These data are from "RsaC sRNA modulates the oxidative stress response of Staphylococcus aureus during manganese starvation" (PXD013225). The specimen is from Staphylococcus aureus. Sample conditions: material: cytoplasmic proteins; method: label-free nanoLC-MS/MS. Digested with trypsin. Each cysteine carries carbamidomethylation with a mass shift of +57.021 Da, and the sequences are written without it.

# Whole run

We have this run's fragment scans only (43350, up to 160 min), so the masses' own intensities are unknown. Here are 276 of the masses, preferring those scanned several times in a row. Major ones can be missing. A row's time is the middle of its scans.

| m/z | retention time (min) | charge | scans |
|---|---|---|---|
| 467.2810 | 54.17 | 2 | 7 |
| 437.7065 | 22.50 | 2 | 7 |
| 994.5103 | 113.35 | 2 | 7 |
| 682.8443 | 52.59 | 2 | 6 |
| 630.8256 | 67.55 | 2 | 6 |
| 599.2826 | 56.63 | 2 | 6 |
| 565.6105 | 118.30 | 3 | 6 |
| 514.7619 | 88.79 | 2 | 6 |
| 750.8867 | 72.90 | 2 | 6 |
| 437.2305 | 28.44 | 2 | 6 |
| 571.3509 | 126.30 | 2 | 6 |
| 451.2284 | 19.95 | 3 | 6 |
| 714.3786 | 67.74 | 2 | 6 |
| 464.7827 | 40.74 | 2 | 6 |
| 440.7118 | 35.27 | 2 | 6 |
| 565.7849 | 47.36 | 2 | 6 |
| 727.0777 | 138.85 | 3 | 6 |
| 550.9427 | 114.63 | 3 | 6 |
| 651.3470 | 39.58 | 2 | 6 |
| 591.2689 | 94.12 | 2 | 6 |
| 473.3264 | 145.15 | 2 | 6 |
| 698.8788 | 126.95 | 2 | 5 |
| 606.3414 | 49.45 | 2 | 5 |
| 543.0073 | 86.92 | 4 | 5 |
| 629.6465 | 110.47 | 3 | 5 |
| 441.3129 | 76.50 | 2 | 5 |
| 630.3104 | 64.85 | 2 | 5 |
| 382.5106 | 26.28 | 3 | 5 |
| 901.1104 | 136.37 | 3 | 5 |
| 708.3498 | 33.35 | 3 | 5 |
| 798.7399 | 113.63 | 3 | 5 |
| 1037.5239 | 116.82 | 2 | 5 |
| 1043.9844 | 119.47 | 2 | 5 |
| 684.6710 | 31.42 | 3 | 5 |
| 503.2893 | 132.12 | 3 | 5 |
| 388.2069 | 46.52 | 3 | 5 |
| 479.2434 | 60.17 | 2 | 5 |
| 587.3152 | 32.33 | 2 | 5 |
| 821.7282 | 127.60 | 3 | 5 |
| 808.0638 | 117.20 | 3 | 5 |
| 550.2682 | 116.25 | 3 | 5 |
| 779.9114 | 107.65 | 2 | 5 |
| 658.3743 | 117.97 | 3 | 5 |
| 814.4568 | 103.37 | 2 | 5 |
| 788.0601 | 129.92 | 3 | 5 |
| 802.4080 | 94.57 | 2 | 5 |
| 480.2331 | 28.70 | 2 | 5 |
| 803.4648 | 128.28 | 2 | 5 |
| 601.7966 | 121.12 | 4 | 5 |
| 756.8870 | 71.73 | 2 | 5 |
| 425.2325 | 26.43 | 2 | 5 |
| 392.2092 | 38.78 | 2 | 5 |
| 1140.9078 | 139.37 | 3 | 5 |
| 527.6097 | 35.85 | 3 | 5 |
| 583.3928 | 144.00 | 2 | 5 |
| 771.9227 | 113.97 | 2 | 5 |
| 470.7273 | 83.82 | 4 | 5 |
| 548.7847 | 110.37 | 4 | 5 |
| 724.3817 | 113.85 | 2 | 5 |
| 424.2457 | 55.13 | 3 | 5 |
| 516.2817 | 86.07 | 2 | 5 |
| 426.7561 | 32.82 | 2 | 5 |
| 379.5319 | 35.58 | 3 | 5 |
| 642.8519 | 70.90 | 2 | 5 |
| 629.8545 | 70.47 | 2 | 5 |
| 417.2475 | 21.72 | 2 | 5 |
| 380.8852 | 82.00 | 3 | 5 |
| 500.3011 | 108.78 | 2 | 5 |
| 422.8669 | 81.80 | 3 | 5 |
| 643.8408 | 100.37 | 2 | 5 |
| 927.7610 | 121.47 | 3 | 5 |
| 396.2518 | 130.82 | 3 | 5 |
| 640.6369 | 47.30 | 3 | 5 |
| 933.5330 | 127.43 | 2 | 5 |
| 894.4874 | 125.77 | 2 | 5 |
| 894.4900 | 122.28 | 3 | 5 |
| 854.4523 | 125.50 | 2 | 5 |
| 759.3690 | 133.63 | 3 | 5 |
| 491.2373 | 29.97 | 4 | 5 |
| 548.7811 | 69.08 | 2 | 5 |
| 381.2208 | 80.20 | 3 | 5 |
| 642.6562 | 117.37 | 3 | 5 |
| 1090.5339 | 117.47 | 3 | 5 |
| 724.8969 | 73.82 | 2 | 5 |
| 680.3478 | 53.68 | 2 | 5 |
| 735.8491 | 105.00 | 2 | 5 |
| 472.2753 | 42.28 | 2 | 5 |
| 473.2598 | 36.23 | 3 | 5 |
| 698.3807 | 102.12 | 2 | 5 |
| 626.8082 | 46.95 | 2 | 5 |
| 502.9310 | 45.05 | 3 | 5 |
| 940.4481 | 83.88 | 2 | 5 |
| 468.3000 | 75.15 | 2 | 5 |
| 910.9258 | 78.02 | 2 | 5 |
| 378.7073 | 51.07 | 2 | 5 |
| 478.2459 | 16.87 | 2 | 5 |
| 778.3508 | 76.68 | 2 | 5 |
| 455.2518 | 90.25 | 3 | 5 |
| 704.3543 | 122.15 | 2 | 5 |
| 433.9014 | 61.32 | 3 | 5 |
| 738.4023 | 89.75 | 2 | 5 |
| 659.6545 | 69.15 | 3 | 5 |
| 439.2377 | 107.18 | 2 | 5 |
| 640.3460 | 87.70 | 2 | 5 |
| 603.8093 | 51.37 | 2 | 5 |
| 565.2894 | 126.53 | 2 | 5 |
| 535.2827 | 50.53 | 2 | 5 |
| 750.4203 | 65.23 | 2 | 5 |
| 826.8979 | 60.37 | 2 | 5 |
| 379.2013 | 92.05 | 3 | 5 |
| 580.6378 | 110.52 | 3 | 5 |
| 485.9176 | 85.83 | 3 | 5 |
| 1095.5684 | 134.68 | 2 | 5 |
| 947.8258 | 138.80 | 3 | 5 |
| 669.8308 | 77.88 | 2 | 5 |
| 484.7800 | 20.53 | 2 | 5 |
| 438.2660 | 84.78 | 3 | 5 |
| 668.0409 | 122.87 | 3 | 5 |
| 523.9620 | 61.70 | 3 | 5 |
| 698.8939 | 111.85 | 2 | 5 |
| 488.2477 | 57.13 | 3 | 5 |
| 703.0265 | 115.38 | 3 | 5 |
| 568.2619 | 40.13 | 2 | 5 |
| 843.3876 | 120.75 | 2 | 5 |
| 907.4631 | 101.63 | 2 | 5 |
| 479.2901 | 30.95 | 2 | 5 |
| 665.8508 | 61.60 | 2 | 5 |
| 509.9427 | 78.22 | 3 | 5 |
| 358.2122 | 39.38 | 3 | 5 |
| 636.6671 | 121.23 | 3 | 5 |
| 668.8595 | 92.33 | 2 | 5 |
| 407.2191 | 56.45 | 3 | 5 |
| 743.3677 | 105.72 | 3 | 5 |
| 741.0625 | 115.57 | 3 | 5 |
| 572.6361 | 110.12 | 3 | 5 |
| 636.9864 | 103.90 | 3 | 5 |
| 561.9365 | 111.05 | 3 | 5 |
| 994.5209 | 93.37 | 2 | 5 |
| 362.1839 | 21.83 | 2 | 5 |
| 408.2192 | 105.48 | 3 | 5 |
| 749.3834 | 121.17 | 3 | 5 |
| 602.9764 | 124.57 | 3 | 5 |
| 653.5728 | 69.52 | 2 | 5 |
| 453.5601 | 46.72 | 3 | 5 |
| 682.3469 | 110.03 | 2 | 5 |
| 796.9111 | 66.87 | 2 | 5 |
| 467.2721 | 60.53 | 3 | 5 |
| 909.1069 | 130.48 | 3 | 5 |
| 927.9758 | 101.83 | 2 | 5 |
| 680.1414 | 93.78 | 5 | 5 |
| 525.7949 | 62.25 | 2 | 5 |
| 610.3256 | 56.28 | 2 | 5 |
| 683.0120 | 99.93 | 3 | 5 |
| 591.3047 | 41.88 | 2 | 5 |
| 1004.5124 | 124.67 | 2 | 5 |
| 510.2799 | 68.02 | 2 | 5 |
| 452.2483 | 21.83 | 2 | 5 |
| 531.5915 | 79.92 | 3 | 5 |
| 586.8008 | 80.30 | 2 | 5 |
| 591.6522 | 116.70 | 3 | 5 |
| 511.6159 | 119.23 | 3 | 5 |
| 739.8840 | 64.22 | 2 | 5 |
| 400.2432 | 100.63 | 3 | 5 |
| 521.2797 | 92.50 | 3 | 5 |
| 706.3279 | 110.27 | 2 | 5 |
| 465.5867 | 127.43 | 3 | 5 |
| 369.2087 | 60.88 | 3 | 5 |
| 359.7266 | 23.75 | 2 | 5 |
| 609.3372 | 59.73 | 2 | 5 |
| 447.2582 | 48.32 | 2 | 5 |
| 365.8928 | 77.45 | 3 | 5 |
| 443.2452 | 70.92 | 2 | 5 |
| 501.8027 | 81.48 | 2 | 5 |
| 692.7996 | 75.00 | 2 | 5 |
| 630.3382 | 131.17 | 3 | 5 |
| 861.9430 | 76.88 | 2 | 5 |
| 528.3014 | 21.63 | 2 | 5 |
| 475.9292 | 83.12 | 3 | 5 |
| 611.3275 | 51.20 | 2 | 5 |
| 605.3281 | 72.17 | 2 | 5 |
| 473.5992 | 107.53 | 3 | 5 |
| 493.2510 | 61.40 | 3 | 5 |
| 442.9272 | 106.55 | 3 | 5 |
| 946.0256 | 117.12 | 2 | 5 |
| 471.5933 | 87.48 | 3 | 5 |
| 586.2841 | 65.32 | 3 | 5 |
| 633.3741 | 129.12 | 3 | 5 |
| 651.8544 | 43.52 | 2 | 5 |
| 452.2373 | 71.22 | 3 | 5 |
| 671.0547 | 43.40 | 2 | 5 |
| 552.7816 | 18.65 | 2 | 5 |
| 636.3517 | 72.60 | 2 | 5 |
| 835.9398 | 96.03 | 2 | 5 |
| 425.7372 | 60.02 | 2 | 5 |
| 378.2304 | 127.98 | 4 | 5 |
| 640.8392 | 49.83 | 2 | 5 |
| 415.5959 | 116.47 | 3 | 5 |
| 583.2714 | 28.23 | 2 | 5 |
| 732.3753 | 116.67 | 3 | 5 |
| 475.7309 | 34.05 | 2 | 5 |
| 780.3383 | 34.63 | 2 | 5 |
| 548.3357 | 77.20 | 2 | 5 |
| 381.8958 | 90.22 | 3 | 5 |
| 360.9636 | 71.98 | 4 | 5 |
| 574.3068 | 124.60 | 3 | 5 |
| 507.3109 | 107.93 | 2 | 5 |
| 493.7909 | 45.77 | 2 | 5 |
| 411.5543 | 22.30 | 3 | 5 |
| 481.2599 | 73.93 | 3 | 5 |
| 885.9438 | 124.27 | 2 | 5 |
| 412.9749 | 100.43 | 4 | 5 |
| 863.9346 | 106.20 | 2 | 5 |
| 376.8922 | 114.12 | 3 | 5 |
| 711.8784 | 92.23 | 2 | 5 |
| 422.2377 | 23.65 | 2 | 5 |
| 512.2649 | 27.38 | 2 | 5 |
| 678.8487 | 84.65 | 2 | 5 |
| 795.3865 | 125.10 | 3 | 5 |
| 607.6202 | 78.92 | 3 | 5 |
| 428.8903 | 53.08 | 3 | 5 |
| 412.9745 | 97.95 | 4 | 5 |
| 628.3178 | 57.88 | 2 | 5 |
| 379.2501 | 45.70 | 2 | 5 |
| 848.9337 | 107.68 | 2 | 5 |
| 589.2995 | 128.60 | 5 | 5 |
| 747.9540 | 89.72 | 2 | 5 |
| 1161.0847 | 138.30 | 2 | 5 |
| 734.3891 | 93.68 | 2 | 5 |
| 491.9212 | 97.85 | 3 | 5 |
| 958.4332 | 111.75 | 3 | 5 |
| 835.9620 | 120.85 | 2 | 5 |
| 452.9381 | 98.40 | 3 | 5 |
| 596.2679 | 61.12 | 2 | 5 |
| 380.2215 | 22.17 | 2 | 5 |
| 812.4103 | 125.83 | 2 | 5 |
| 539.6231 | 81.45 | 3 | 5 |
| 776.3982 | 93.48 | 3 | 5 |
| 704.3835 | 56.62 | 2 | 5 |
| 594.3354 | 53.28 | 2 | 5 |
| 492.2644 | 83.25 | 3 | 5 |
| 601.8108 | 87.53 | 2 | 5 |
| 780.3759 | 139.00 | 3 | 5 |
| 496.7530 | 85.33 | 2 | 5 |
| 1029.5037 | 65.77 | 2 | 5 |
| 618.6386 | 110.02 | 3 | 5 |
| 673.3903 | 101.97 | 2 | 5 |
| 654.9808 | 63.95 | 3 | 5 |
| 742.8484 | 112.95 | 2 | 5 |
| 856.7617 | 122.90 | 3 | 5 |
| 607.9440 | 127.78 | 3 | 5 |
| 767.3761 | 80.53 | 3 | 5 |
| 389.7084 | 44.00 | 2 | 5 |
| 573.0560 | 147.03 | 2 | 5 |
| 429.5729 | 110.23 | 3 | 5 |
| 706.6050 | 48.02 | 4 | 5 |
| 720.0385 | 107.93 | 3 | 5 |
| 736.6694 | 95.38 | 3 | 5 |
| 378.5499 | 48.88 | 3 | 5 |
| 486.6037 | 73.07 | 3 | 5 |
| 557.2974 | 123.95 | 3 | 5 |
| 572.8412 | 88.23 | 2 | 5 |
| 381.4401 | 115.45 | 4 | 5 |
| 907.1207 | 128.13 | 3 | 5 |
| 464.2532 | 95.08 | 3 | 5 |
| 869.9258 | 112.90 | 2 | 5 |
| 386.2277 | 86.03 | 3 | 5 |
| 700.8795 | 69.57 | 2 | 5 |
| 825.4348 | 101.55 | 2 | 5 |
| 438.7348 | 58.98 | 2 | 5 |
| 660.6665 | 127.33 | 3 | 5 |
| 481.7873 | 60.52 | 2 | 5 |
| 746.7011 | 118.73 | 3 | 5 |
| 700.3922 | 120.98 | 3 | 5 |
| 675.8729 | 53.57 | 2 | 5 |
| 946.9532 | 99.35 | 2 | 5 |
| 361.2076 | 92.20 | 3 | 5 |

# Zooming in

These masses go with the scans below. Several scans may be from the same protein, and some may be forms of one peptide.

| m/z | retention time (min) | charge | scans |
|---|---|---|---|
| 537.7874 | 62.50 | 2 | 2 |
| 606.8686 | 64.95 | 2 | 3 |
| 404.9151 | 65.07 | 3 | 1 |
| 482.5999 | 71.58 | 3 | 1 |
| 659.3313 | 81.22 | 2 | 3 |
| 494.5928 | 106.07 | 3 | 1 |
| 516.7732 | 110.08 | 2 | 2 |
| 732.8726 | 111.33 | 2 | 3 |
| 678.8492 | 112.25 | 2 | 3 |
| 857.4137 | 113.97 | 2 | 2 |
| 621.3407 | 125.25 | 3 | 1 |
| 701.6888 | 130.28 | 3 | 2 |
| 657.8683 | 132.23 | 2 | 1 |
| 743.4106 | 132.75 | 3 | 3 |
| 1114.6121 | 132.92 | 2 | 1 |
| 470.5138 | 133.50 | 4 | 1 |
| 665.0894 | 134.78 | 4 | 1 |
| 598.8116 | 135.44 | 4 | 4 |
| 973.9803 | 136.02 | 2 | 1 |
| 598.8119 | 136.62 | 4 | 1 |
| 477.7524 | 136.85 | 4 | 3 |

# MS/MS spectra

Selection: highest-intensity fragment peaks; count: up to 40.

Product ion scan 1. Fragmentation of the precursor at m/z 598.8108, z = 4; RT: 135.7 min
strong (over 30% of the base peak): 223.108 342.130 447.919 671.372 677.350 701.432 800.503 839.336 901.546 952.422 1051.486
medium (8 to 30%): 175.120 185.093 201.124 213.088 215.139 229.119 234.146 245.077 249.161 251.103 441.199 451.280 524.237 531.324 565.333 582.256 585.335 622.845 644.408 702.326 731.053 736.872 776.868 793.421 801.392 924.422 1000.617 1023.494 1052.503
Rank 1: SYMDRGELVPDEVTVGIVKER
Probability: 0.99
From: Adenylate kinase (adk, P65201)
Fragment annotation:
* 175.120 = y1
* 185.093 = internal PD-28
* 201.124 = internal VT
* 213.088 = internal PD
* 223.108 = a2
* 229.119 = internal EV
* 245.077 = internal DE
* 251.103 = b2
* 342.130 = internal PDE
* 441.199 = internal VPDE
* 447.919 = y12^3
* 451.280 = y8^2
* 531.324 = y4
* 565.333 = y10^2
* 622.845 = y11^2
* 644.408 = y5
* 671.372 = y12^2
* 701.432 = y6
* 800.503 = y7
* 839.336 = b7
* 901.546 = y8
* 924.422 = a8
* 952.422 = b8
* 1000.617 = y9
* 1023.494 = a9
* 1051.486 = b9

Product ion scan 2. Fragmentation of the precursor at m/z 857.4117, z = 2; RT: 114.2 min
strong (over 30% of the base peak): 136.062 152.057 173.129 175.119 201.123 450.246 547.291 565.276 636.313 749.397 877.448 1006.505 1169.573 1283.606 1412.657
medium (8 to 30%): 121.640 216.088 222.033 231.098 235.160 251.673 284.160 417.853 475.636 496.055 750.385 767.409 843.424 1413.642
Rank 1: SLTENYEQIADFQR
Probability: 0.99
From: Gluconokinase (gntK, A0A6G4JDV3)
Fragment annotation:
* 173.129 = a2
* 175.119 = y1
* 201.123 = b2
* 231.098 = internal TE
* 284.160 = b3-18
* 450.246 = y3
* 565.276 = y4
* 636.313 = y5
* 749.397 = y6
* 877.448 = y7
* 1006.505 = y8
* 1169.573 = y9
* 1283.606 = y10
* 1412.657 = y11

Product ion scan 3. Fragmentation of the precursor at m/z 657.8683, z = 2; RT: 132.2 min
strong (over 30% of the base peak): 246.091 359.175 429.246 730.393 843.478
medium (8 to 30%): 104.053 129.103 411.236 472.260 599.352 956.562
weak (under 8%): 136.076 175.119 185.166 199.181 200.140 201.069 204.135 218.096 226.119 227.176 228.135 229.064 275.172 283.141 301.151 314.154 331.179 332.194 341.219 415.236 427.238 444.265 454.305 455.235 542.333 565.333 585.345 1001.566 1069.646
Rank 1: MNIILMGLPGAGK
Probability: 0.99
From: Adenylate kinase (adk, P65201)
Fragment annotation:
* 104.053 = imm. M
* 129.103 = y1-18
* 199.181 = internal II-28
* 200.140 = internal NI-28
* 204.135 = y2
* 218.096 = a2
* 226.119 = internal PGA
* 227.176 = internal II
* 228.135 = internal NI
* 229.064 = b2-17
* 246.091 = b2
* 275.172 = y3
* 283.141 = internal PGAG
* 331.179 = a3
* 332.194 = y4
* 341.219 = internal NII
* 359.175 = b3
* 415.236 = internal ILMG
* 429.246 = y5
* 444.265 = a4
* 454.305 = internal NIIL
* 455.235 = b4-17
* 472.260 = b4
* 542.333 = y6
* 585.345 = b5
* 599.352 = y7
* 730.393 = y8
* 843.478 = y9
* 956.562 = y10
* 1069.646 = y11

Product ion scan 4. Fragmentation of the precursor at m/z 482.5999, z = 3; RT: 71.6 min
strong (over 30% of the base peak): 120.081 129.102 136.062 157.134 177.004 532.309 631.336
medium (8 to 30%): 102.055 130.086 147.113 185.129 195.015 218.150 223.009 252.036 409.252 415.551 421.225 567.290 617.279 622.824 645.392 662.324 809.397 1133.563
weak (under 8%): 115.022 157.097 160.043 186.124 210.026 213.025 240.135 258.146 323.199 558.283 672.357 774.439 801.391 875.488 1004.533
Rank 1: AIKEETELGKEAK
Probability: 0.99
From: Adenylate kinase (adk, P65201)
Fragment annotation:
* 102.055 = imm. E
* 129.102 = y1-18
* 130.086 = y1-17
* 147.113 = y1
* 157.134 = a2
* 185.129 = b2
* 186.124 = internal GK
* 218.150 = y2
* 258.146 = y5-17^2
* 323.199 = y6^2
* 421.225 = y11^3
* 532.309 = y5
* 558.283 = y10-18^2
* 567.290 = y10^2
* 622.824 = y11-17^2
* 631.336 = y11^2
* 645.392 = y6
* 672.357 = b6
* 774.439 = y7
* 801.391 = b7
* 875.488 = y8
* 1004.533 = y9
* 1133.563 = y10

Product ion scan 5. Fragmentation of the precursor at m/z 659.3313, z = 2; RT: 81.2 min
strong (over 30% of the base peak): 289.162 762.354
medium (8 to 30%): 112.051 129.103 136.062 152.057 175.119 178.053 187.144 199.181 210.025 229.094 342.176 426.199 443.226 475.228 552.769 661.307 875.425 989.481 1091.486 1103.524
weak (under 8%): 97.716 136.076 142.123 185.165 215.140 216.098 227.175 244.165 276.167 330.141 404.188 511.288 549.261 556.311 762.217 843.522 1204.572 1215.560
Rank 1: LTNNITWADNR
Probability: 0.99
From: Gluconokinase (gntK, A0A6G4JDV3)
Fragment annotation:
* 175.119 = y1
* 187.144 = a2
* 215.140 = b2
* 216.098 = internal TN
* 229.094 = internal NN
* 289.162 = y2
* 330.141 = internal TNN
* 342.176 = internal NNI
* 404.188 = y3
* 426.199 = b4-17
* 443.226 = b4
* 475.228 = y4
* 556.311 = b5
* 661.307 = y5
* 762.354 = y6
* 989.481 = y8
* 1103.524 = y9
* 1204.572 = y10

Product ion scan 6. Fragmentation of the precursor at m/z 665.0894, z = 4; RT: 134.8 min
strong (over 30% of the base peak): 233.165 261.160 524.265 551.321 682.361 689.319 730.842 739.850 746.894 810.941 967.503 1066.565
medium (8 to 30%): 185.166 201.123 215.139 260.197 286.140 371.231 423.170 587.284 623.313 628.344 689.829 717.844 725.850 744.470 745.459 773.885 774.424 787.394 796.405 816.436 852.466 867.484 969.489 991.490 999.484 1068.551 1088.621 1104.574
Rank 1: GMVVHPSPGHYTNTLVN(deam)GLMYQIK
Probability: 0.90
From: Pseudouridine synthase (ACR79_03500, A0A1S5Z2V6)
Fragment annotation:
* 215.139 = internal TL
* 260.197 = y2
* 286.140 = internal N(deam)GL
* 371.231 = y3-17
* 423.170 = internal MYQ
* 524.265 = b5
* 551.321 = y4
* 682.361 = y5
* 689.319 = b13^2
* 730.842 = b14-18^2
* 739.850 = b14^2
* 787.394 = b8-18
* 852.466 = y7
* 967.503 = y8
* 999.484 = b10
* 1066.565 = y9

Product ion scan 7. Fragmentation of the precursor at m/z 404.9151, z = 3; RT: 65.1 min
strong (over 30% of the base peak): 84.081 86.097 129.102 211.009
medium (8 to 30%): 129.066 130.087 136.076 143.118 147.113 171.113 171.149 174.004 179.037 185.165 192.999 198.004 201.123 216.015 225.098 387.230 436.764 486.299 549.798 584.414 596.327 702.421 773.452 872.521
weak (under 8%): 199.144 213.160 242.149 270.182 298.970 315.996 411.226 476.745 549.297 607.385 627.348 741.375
Rank 1: AGLVVANDKVVK
Probability: 0.99
From: Pseudouridine synthase (ACR79_03500, A0A1S5Z2V6)
Fragment annotation:
* 84.081 = imm. K-17
* 86.097 = imm. L/I
* 129.066 = b2
* 129.102 = y1-18
* 130.087 = y1-17
* 147.113 = y1
* 242.149 = b3
* 270.182 = internal GLV
* 387.230 = y7^2
* 436.764 = y8^2
* 486.299 = y9^2
* 702.421 = y6
* 773.452 = y7
* 872.521 = y8

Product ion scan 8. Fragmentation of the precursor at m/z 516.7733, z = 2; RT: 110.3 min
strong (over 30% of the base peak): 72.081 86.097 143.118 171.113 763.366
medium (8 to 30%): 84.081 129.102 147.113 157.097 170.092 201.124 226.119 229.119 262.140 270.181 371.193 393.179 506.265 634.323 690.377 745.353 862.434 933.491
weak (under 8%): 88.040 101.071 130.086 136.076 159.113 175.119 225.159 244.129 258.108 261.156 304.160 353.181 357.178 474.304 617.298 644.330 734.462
Rank 1: GLVEQLMDK
Probability: 0.99
From: Pseudouridine synthase (ACR79_03500, A0A1S5Z2V6)
Fragment annotation:
* 72.081 = imm. V
* 84.081 = imm. K-17
* 86.097 = imm. L/I
* 88.040 = imm. D
* 101.071 = imm. Q
* 129.102 = y1-18
* 130.086 = y1-17
* 143.118 = a2
* 147.113 = y1
* 171.113 = b2
* 201.124 = internal VE-28
* 229.119 = internal VE
* 244.129 = y2-18
* 258.108 = internal EQ
* 262.140 = y2
* 270.181 = b3
* 353.181 = internal EQL-18
* 357.178 = internal VEQ
* 371.193 = internal EQL
* 393.179 = y3
* 506.265 = y4
* 617.298 = y5-17
* 634.323 = y5
* 745.353 = y6-18
* 763.366 = y6
* 862.434 = y7

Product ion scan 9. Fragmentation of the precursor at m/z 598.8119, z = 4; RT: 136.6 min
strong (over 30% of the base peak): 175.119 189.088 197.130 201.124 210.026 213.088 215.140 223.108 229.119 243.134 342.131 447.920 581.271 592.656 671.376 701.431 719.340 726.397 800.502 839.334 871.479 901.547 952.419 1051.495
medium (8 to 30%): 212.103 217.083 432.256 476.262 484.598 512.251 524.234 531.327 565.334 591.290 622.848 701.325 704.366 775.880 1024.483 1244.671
Same precursor as scan 1. Recurring here: scan 1's y4, y6, y7, y8, y10^2, y11^2, y12^2 and y12^3.
Rank 1: SYMDRGELVPDEVTVGIVKER
Probability: 0.99
From: Adenylate kinase (adk, P65201)
Fragment annotation:
* 175.119 = y1
* 197.130 = internal VP
* 201.124 = internal VT
* 213.088 = internal PD
* 215.140 = internal EL-28
* 223.108 = a2
* 229.119 = internal EV
* 243.134 = internal EL
* 342.131 = internal PDE
* 432.256 = y3
* 447.920 = y12^3
* 531.327 = y4
* 565.334 = y10^2
* 622.848 = y11^2
* 671.376 = y12^2
* 701.431 = y6
* 800.502 = y7
* 839.334 = b7
* 901.547 = y8
* 952.419 = b8
* 1051.495 = b9
* 1244.671 = y11

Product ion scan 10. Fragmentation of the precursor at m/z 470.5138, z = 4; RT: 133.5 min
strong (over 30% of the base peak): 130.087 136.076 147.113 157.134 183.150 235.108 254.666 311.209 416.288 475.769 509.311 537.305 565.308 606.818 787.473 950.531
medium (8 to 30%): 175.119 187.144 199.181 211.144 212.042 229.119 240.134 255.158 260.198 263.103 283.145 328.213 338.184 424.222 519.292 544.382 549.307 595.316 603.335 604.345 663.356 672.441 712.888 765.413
Rank 1: QSKPILDFYDQKGVLK
Probability: 0.99
From: Adenylate kinase (adk, P65201)
Fragment annotation:
* 130.087 = y1-17
* 136.076 = imm. Y
* 147.113 = y1
* 183.150 = internal PI-28
* 211.144 = internal PI
* 229.119 = internal LD
* 235.108 = internal DF-28
* 260.198 = y2
* 263.103 = internal DF
* 328.213 = y6-17^2
* 416.288 = y4
* 424.222 = b4-17
* 475.769 = y8^2
* 537.305 = b5-17
* 544.382 = y5
* 549.307 = y9^2
* 606.818 = y10^2
* 663.356 = y11^2
* 672.441 = y6
* 765.413 = b7-17
* 787.473 = y7
* 950.531 = y8

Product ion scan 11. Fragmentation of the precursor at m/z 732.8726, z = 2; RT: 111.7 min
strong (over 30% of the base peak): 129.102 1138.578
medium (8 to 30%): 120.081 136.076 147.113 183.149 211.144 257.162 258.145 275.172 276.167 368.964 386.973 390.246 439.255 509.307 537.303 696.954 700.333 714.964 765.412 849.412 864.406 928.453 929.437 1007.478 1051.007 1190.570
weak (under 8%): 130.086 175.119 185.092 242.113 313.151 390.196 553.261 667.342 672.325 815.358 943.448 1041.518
Rank 1: (pyro)-QSKPILDFYDQK
Probability: 0.99
From: Adenylate kinase (adk, P65201)
Fragment annotation:
* 120.081 = imm. F
* 129.102 = y1-18
* 130.086 = y1-17
* 136.076 = imm. Y
* 147.113 = y1
* 183.149 = internal PI-28
* 211.144 = internal PI
* 257.162 = y2-18
* 258.145 = y2-17
* 275.172 = y2
* 390.196 = y3
* 439.255 = internal PILD
* 509.307 = a5
* 537.303 = b5
* 553.261 = y4
* 700.333 = y5
* 765.412 = b7
* 815.358 = y6
* 1041.518 = y8
* 1138.578 = y9
* 1190.570 = b10

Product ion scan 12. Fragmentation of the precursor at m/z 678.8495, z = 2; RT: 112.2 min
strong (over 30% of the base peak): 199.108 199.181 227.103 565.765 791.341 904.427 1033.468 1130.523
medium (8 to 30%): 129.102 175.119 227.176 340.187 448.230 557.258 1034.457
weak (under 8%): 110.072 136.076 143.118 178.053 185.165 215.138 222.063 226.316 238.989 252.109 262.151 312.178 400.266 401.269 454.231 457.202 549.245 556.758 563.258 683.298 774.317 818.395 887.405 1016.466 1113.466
Rank 1: LLPELNNDWSR
Probability: 0.99
From: Pseudouridine synthase (ACR79_03500, A0A1S5Z2V6)
Fragment annotation:
* 175.119 = y1
* 199.108 = internal PE-28
* 199.181 = a2
* 227.103 = internal PE
* 227.176 = b2
* 262.151 = y2
* 340.187 = internal LPE
* 448.230 = y3
* 454.231 = internal PELN
* 457.202 = internal LNND
* 556.758 = y9-18^2
* 557.258 = y9-17^2
* 563.258 = y4
* 565.765 = y9^2
* 683.298 = internal PELNND
* 774.317 = y6-17
* 791.341 = y6
* 887.405 = y7-17
* 904.427 = y7
* 1033.468 = y8
* 1130.523 = y9

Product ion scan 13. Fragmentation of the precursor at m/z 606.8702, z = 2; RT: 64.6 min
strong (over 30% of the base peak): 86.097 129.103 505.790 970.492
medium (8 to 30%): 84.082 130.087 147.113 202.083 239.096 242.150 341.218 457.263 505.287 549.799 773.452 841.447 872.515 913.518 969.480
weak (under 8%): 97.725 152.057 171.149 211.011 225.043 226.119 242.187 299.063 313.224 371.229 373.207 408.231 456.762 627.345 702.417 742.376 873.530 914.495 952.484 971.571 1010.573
The same neutral mass as scan 7, in a different charge state and at about the same time. The peaks in common include that scan's b3, y1, y6, y7 and y8.
Rank 1: AGLVVANDKVVK
Probability: 0.90
From: Pseudouridine synthase (ACR79_03500, A0A1S5Z2V6)
Fragment annotation:
* 84.082 = imm. K-17
* 86.097 = imm. L/I
* 129.103 = y1-18
* 130.087 = y1-17
* 147.113 = y1
* 242.150 = b3
* 313.224 = a4
* 341.218 = b4
* 702.417 = y6
* 773.452 = y7
* 872.515 = y8

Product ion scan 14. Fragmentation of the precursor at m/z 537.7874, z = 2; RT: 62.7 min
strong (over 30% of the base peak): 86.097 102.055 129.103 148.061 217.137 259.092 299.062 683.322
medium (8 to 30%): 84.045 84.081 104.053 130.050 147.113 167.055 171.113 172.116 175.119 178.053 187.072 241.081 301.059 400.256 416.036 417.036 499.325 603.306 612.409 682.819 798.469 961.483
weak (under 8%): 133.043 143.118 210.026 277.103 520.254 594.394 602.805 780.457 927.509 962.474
Rank 1: IGTKLVGEEE
Probability: 0.99
From: Pyridoxal phosphate homeostasis protein (AS572_05115, A0A5S9I3I2)
Fragment annotation:
* 84.045 = imm. E-18
* 84.081 = imm. K-17
* 86.097 = imm. L/I
* 102.055 = imm. E
* 130.050 = y1-18
* 143.118 = a2
* 148.061 = y1
* 171.113 = b2
* 187.072 = internal GE
* 259.092 = y2-18
* 277.103 = y2
* 400.256 = b4
* 594.394 = b6-18
* 612.409 = b6
* 780.457 = b8-18
* 798.469 = b8
* 927.509 = b9
* 961.483 = y9

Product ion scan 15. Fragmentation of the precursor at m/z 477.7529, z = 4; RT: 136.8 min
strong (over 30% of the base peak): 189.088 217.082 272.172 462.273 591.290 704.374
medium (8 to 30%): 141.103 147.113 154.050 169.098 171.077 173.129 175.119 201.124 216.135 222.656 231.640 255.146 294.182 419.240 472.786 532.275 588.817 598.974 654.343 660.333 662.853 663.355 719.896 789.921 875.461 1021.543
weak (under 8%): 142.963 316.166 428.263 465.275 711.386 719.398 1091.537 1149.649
Rank 1: ISEDDAKKGFLLDGFPR
Probability: 0.99
From: Adenylate kinase (adk, P65201)
Fragment annotation:
* 173.129 = a2
* 175.119 = y1
* 189.088 = internal SE-28
* 201.124 = b2
* 217.082 = internal SE
* 255.146 = y2-17
* 272.172 = y2
* 419.240 = y3
* 591.290 = y5
* 598.974 = y16^3
* 704.374 = y6
* 789.921 = y14^2
* 1021.543 = y9
* 1091.537 = b10
* 1149.649 = y10

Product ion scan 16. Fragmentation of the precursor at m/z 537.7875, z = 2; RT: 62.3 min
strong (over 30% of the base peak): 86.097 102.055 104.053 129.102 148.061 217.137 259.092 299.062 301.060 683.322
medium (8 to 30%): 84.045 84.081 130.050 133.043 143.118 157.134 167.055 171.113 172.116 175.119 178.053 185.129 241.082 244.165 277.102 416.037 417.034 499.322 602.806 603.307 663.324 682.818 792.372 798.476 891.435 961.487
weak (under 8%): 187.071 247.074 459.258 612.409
The same precursor as scan 14 and at about the same time. Recurring here: scan 14's b2, b6, b8, y1, y2 and y9.
Rank 1: IGTKLVGEEE
Probability: 0.99
From: Pyridoxal phosphate homeostasis protein (AS572_05115, A0A5S9I3I2)
Fragment annotation:
* 84.045 = imm. E-18
* 84.081 = imm. K-17
* 86.097 = imm. L/I
* 102.055 = imm. E
* 130.050 = y1-18
* 143.118 = a2
* 148.061 = y1
* 171.113 = b2
* 244.165 = a3
* 259.092 = y2-18
* 277.102 = y2
* 612.409 = b6
* 798.476 = b8
* 961.487 = y9

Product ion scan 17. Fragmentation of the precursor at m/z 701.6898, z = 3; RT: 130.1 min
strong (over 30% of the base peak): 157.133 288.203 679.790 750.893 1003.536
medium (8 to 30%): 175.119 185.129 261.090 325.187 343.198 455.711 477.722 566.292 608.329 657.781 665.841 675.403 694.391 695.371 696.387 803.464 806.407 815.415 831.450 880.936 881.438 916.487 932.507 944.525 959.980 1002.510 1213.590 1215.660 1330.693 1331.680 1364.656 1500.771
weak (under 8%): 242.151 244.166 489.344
Rank 1: no peptide assigned

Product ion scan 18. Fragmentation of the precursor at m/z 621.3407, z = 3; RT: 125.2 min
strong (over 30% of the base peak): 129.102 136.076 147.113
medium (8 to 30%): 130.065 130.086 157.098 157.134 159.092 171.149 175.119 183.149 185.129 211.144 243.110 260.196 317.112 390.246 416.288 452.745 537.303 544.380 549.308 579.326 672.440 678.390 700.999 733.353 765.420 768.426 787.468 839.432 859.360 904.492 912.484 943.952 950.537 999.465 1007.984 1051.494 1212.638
Compared with scan 10, this peptide measures about 17.03 Da lighter. Shared peaks include scan 10's y1, y2, y4, y5, y6, y7, y8 and y9^2.
Rank 1: (pyro)-QSKPILDFYDQKGVLK
Probability: 0.99
From: Adenylate kinase (adk, P65201)
Fragment annotation:
* 129.102 = y1-18
* 130.086 = y1-17
* 136.076 = imm. Y
* 147.113 = y1
* 260.196 = y2
* 416.288 = y4
* 537.303 = b5
* 544.380 = y5
* 549.308 = y9^2
* 672.440 = y6
* 765.420 = b7
* 768.426 = y13^2
* 787.468 = y7
* 912.484 = b8
* 950.537 = y8
* 1212.638 = y10

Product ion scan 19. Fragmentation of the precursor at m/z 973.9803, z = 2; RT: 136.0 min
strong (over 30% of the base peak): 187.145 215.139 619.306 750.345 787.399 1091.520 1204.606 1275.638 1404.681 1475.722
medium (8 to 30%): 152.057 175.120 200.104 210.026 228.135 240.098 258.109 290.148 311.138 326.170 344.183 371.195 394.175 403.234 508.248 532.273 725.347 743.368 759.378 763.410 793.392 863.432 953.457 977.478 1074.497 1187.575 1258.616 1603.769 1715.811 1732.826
Rank 1: TIEQAEALNNIMSELDR
Probability: 0.99
From: Adenylate kinase (adk, P65201)
Fragment annotation:
* 175.120 = y1
* 187.145 = a2
* 200.104 = internal QA
* 215.139 = b2
* 228.135 = internal LN
* 240.098 = internal EQ-18
* 258.109 = internal EQ
* 290.148 = y2
* 326.170 = b3-18
* 344.183 = b3
* 371.195 = internal IEQ
* 403.234 = y3
* 532.273 = y4
* 619.306 = y5
* 725.347 = b7-18
* 743.368 = b7
* 750.345 = y6
* 793.392 = y14-18^2
* 863.432 = y7
* 953.457 = b9-17
* 977.478 = y8
* 1074.497 = y9-17
* 1091.520 = y9
* 1187.575 = y10-17
* 1204.606 = y10
* 1258.616 = y11-17
* 1275.638 = y11
* 1404.681 = y12
* 1475.722 = y13
* 1603.769 = y14
* 1715.811 = y15-17
* 1732.826 = y15

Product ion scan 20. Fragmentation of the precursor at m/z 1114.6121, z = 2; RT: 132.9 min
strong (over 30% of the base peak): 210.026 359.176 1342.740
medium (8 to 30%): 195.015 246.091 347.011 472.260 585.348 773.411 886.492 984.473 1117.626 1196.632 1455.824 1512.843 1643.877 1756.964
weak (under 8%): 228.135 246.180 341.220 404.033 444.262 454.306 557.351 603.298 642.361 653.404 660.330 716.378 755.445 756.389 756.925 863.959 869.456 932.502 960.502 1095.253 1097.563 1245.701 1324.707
Relative to scan 3, this peptide measures about 913.49 Da heavier. Recurring here: that scan's b2, b3, b4 and b5. Moved by the same mass: scan 3's y2 to 1117.626 (y11 here), y5 to 1342.740 (y14 here), y6 to 1455.824 (y15 here), y7 to 1512.843 (y16 here), y8 to 1643.877 (y17 here).
Rank 1: MNIILMGLPGAGKGTQASEIVK
Probability: 0.99
From: Adenylate kinase (adk, P65201)
Fragment annotation:
* 228.135 = internal NI
* 246.091 = b2
* 246.180 = y2
* 341.220 = internal NII
* 359.176 = b3
* 444.262 = a4
* 454.306 = internal NIIL
* 472.260 = b4
* 557.351 = a5
* 585.348 = b5
* 716.378 = b6
* 756.389 = b7-17
* 756.925 = y16^2
* 773.411 = b7
* 869.456 = b8-17
* 886.492 = b8
* 932.502 = y9
* 1117.626 = y11
* 1342.740 = y14
* 1455.824 = y15
* 1512.843 = y16
* 1643.877 = y17
* 1756.964 = y18

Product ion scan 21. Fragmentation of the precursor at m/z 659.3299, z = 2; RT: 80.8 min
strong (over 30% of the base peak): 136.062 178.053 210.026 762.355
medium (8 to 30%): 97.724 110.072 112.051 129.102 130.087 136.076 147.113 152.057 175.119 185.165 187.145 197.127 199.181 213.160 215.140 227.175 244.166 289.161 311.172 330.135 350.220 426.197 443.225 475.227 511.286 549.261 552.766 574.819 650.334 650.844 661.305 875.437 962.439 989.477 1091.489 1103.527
Same precursor as scan 5 and at about the same time. Shared peaks include scan 5's b4, y1, y2, y4, y5, y6, y8 and y9.
Rank 1: LTNNITWADNR
Probability: 0.99
From: Gluconokinase (gntK, A0A6G4JDV3)
Fragment annotation:
* 175.119 = y1
* 187.145 = a2
* 197.127 = b2-18
* 215.140 = b2
* 289.161 = y2
* 311.172 = b3-18
* 426.197 = b4-17
* 443.225 = b4
* 475.227 = y4
* 650.334 = p-18^2
* 661.305 = y5
* 762.355 = y6
* 875.437 = y7
* 989.477 = y8
* 1103.527 = y9

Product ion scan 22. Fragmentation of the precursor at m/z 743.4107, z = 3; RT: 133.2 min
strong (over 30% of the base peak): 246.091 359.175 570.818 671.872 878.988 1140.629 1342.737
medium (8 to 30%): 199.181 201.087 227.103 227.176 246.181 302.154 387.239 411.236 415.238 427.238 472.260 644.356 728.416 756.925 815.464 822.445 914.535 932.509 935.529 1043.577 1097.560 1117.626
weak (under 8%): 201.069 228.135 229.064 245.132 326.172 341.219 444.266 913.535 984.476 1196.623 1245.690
The same neutral mass as scan 20, in a different charge state and at about the same time. Shared peaks include scan 20's b2, b3, b4, y2, y9, y11, y14 and y16^2.
Rank 1: MNIILMGLPGAGKGTQASEIVK
Probability: 0.99
From: Adenylate kinase (adk, P65201)
Fragment annotation:
* 199.181 = internal II-28
* 227.176 = internal II
* 228.135 = internal NI
* 229.064 = b2-17
* 245.132 = internal LM
* 246.091 = b2
* 246.181 = y2
* 302.154 = internal LMG
* 341.219 = internal NII
* 359.175 = b3
* 411.236 = internal PGAGK
* 415.238 = internal ILMG
* 444.266 = a4
* 472.260 = b4
* 671.872 = y14^2
* 728.416 = y15^2
* 756.925 = y16^2
* 822.445 = y17^2
* 878.988 = y18^2
* 932.509 = y9
* 935.529 = y19^2
* 1043.577 = y10-17
* 1117.626 = y11
* 1245.690 = y13
* 1342.737 = y14

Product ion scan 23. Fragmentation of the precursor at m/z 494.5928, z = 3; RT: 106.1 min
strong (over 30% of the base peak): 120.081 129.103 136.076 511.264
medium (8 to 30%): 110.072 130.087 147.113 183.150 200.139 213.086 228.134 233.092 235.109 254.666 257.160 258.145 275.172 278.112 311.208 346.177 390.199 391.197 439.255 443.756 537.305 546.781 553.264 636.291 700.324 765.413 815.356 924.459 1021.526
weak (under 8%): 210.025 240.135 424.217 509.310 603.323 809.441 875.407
Relative to scan 11, this peptide measures about 17.03 Da heavier. The peaks in common include that scan's y1, y2, y3, y4, y5 and y6.
Rank 1: QSKPILDFYDQK
Probability: 0.99
From: Adenylate kinase (adk, P65201)
Fragment annotation:
* 120.081 = imm. F
* 129.103 = y1-18
* 130.087 = y1-17
* 136.076 = imm. Y
* 147.113 = y1
* 257.160 = y2-18
* 258.145 = y2-17
* 275.172 = y2
* 390.199 = y3
* 424.217 = b4-17
* 439.255 = internal PILD
* 537.305 = b5-17
* 553.264 = y4
* 700.324 = y5
* 765.413 = b7-17
* 815.356 = y6

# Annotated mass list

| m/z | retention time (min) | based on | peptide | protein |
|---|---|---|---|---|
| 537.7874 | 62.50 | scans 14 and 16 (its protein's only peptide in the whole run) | IGTKLVGEEE | Pyridoxal phosphate homeostasis protein (A0A5S9I3I2) (rests on one peptide) |
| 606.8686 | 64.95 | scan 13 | AGLVVANDKVVK | Pseudouridine synthase (A0A1S5Z2V6) |
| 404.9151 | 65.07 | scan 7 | AGLVVANDKVVK | Pseudouridine synthase (A0A1S5Z2V6) |
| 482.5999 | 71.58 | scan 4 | AIKEETELGKEAK | adk |
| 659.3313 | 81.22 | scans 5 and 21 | LTNNITWADNR | gntK |
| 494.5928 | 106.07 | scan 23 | QSKPILDFYDQK | adk |
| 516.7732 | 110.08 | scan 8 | GLVEQLMDK | Pseudouridine synthase (A0A1S5Z2V6) |
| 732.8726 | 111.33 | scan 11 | (pyro)-QSKPILDFYDQK | adk |
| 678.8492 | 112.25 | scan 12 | LLPELNNDWSR | Pseudouridine synthase (A0A1S5Z2V6) |
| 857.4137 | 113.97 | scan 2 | SLTENYEQIADFQR | gntK |
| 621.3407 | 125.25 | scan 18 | (pyro)-QSKPILDFYDQKGVLK | adk |
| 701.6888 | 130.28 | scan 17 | not assigned | - |
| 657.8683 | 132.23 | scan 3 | MNIILMGLPGAGK | adk |
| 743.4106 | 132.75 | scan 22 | MNIILMGLPGAGKGTQASEIVK | adk |
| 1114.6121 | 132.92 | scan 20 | MNIILMGLPGAGKGTQASEIVK | adk |
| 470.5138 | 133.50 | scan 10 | QSKPILDFYDQKGVLK | adk |
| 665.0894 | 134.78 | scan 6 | GMVVHPSPGHYTNTLVN(deam)GLMYQIK | Pseudouridine synthase (A0A1S5Z2V6) |
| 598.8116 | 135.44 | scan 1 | SYMDRGELVPDEVTVGIVKER | adk |
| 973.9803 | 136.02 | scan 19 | TIEQAEALNNIMSELDR | adk |
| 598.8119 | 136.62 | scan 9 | SYMDRGELVPDEVTVGIVKER | adk |
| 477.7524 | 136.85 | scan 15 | ISEDDAKKGFLLDGFPR | adk |

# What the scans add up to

- Scans 1, 3, 4, 9, 10, 11, 15, 18, 19, 20, 22 and 23: 8 peptides of Adenylate kinase (adk, P65201). These scans cover residues 1-22, 38-105 and 178-193 of its 215 residues.
- Scans 2, 5 and 21: 2 peptides of Gluconokinase (gntK, A0A6G4JDV3). These scans cover residues 94-104 and 495-508 of its 517 residues.
- Scans 6, 7, 8, 12 and 13: 4 peptides of Pseudouridine synthase (ACR79_03500, A0A1S5Z2V6). These scans cover residues 21-31, 40-51, 98-121 and 157-165 of its 305 residues.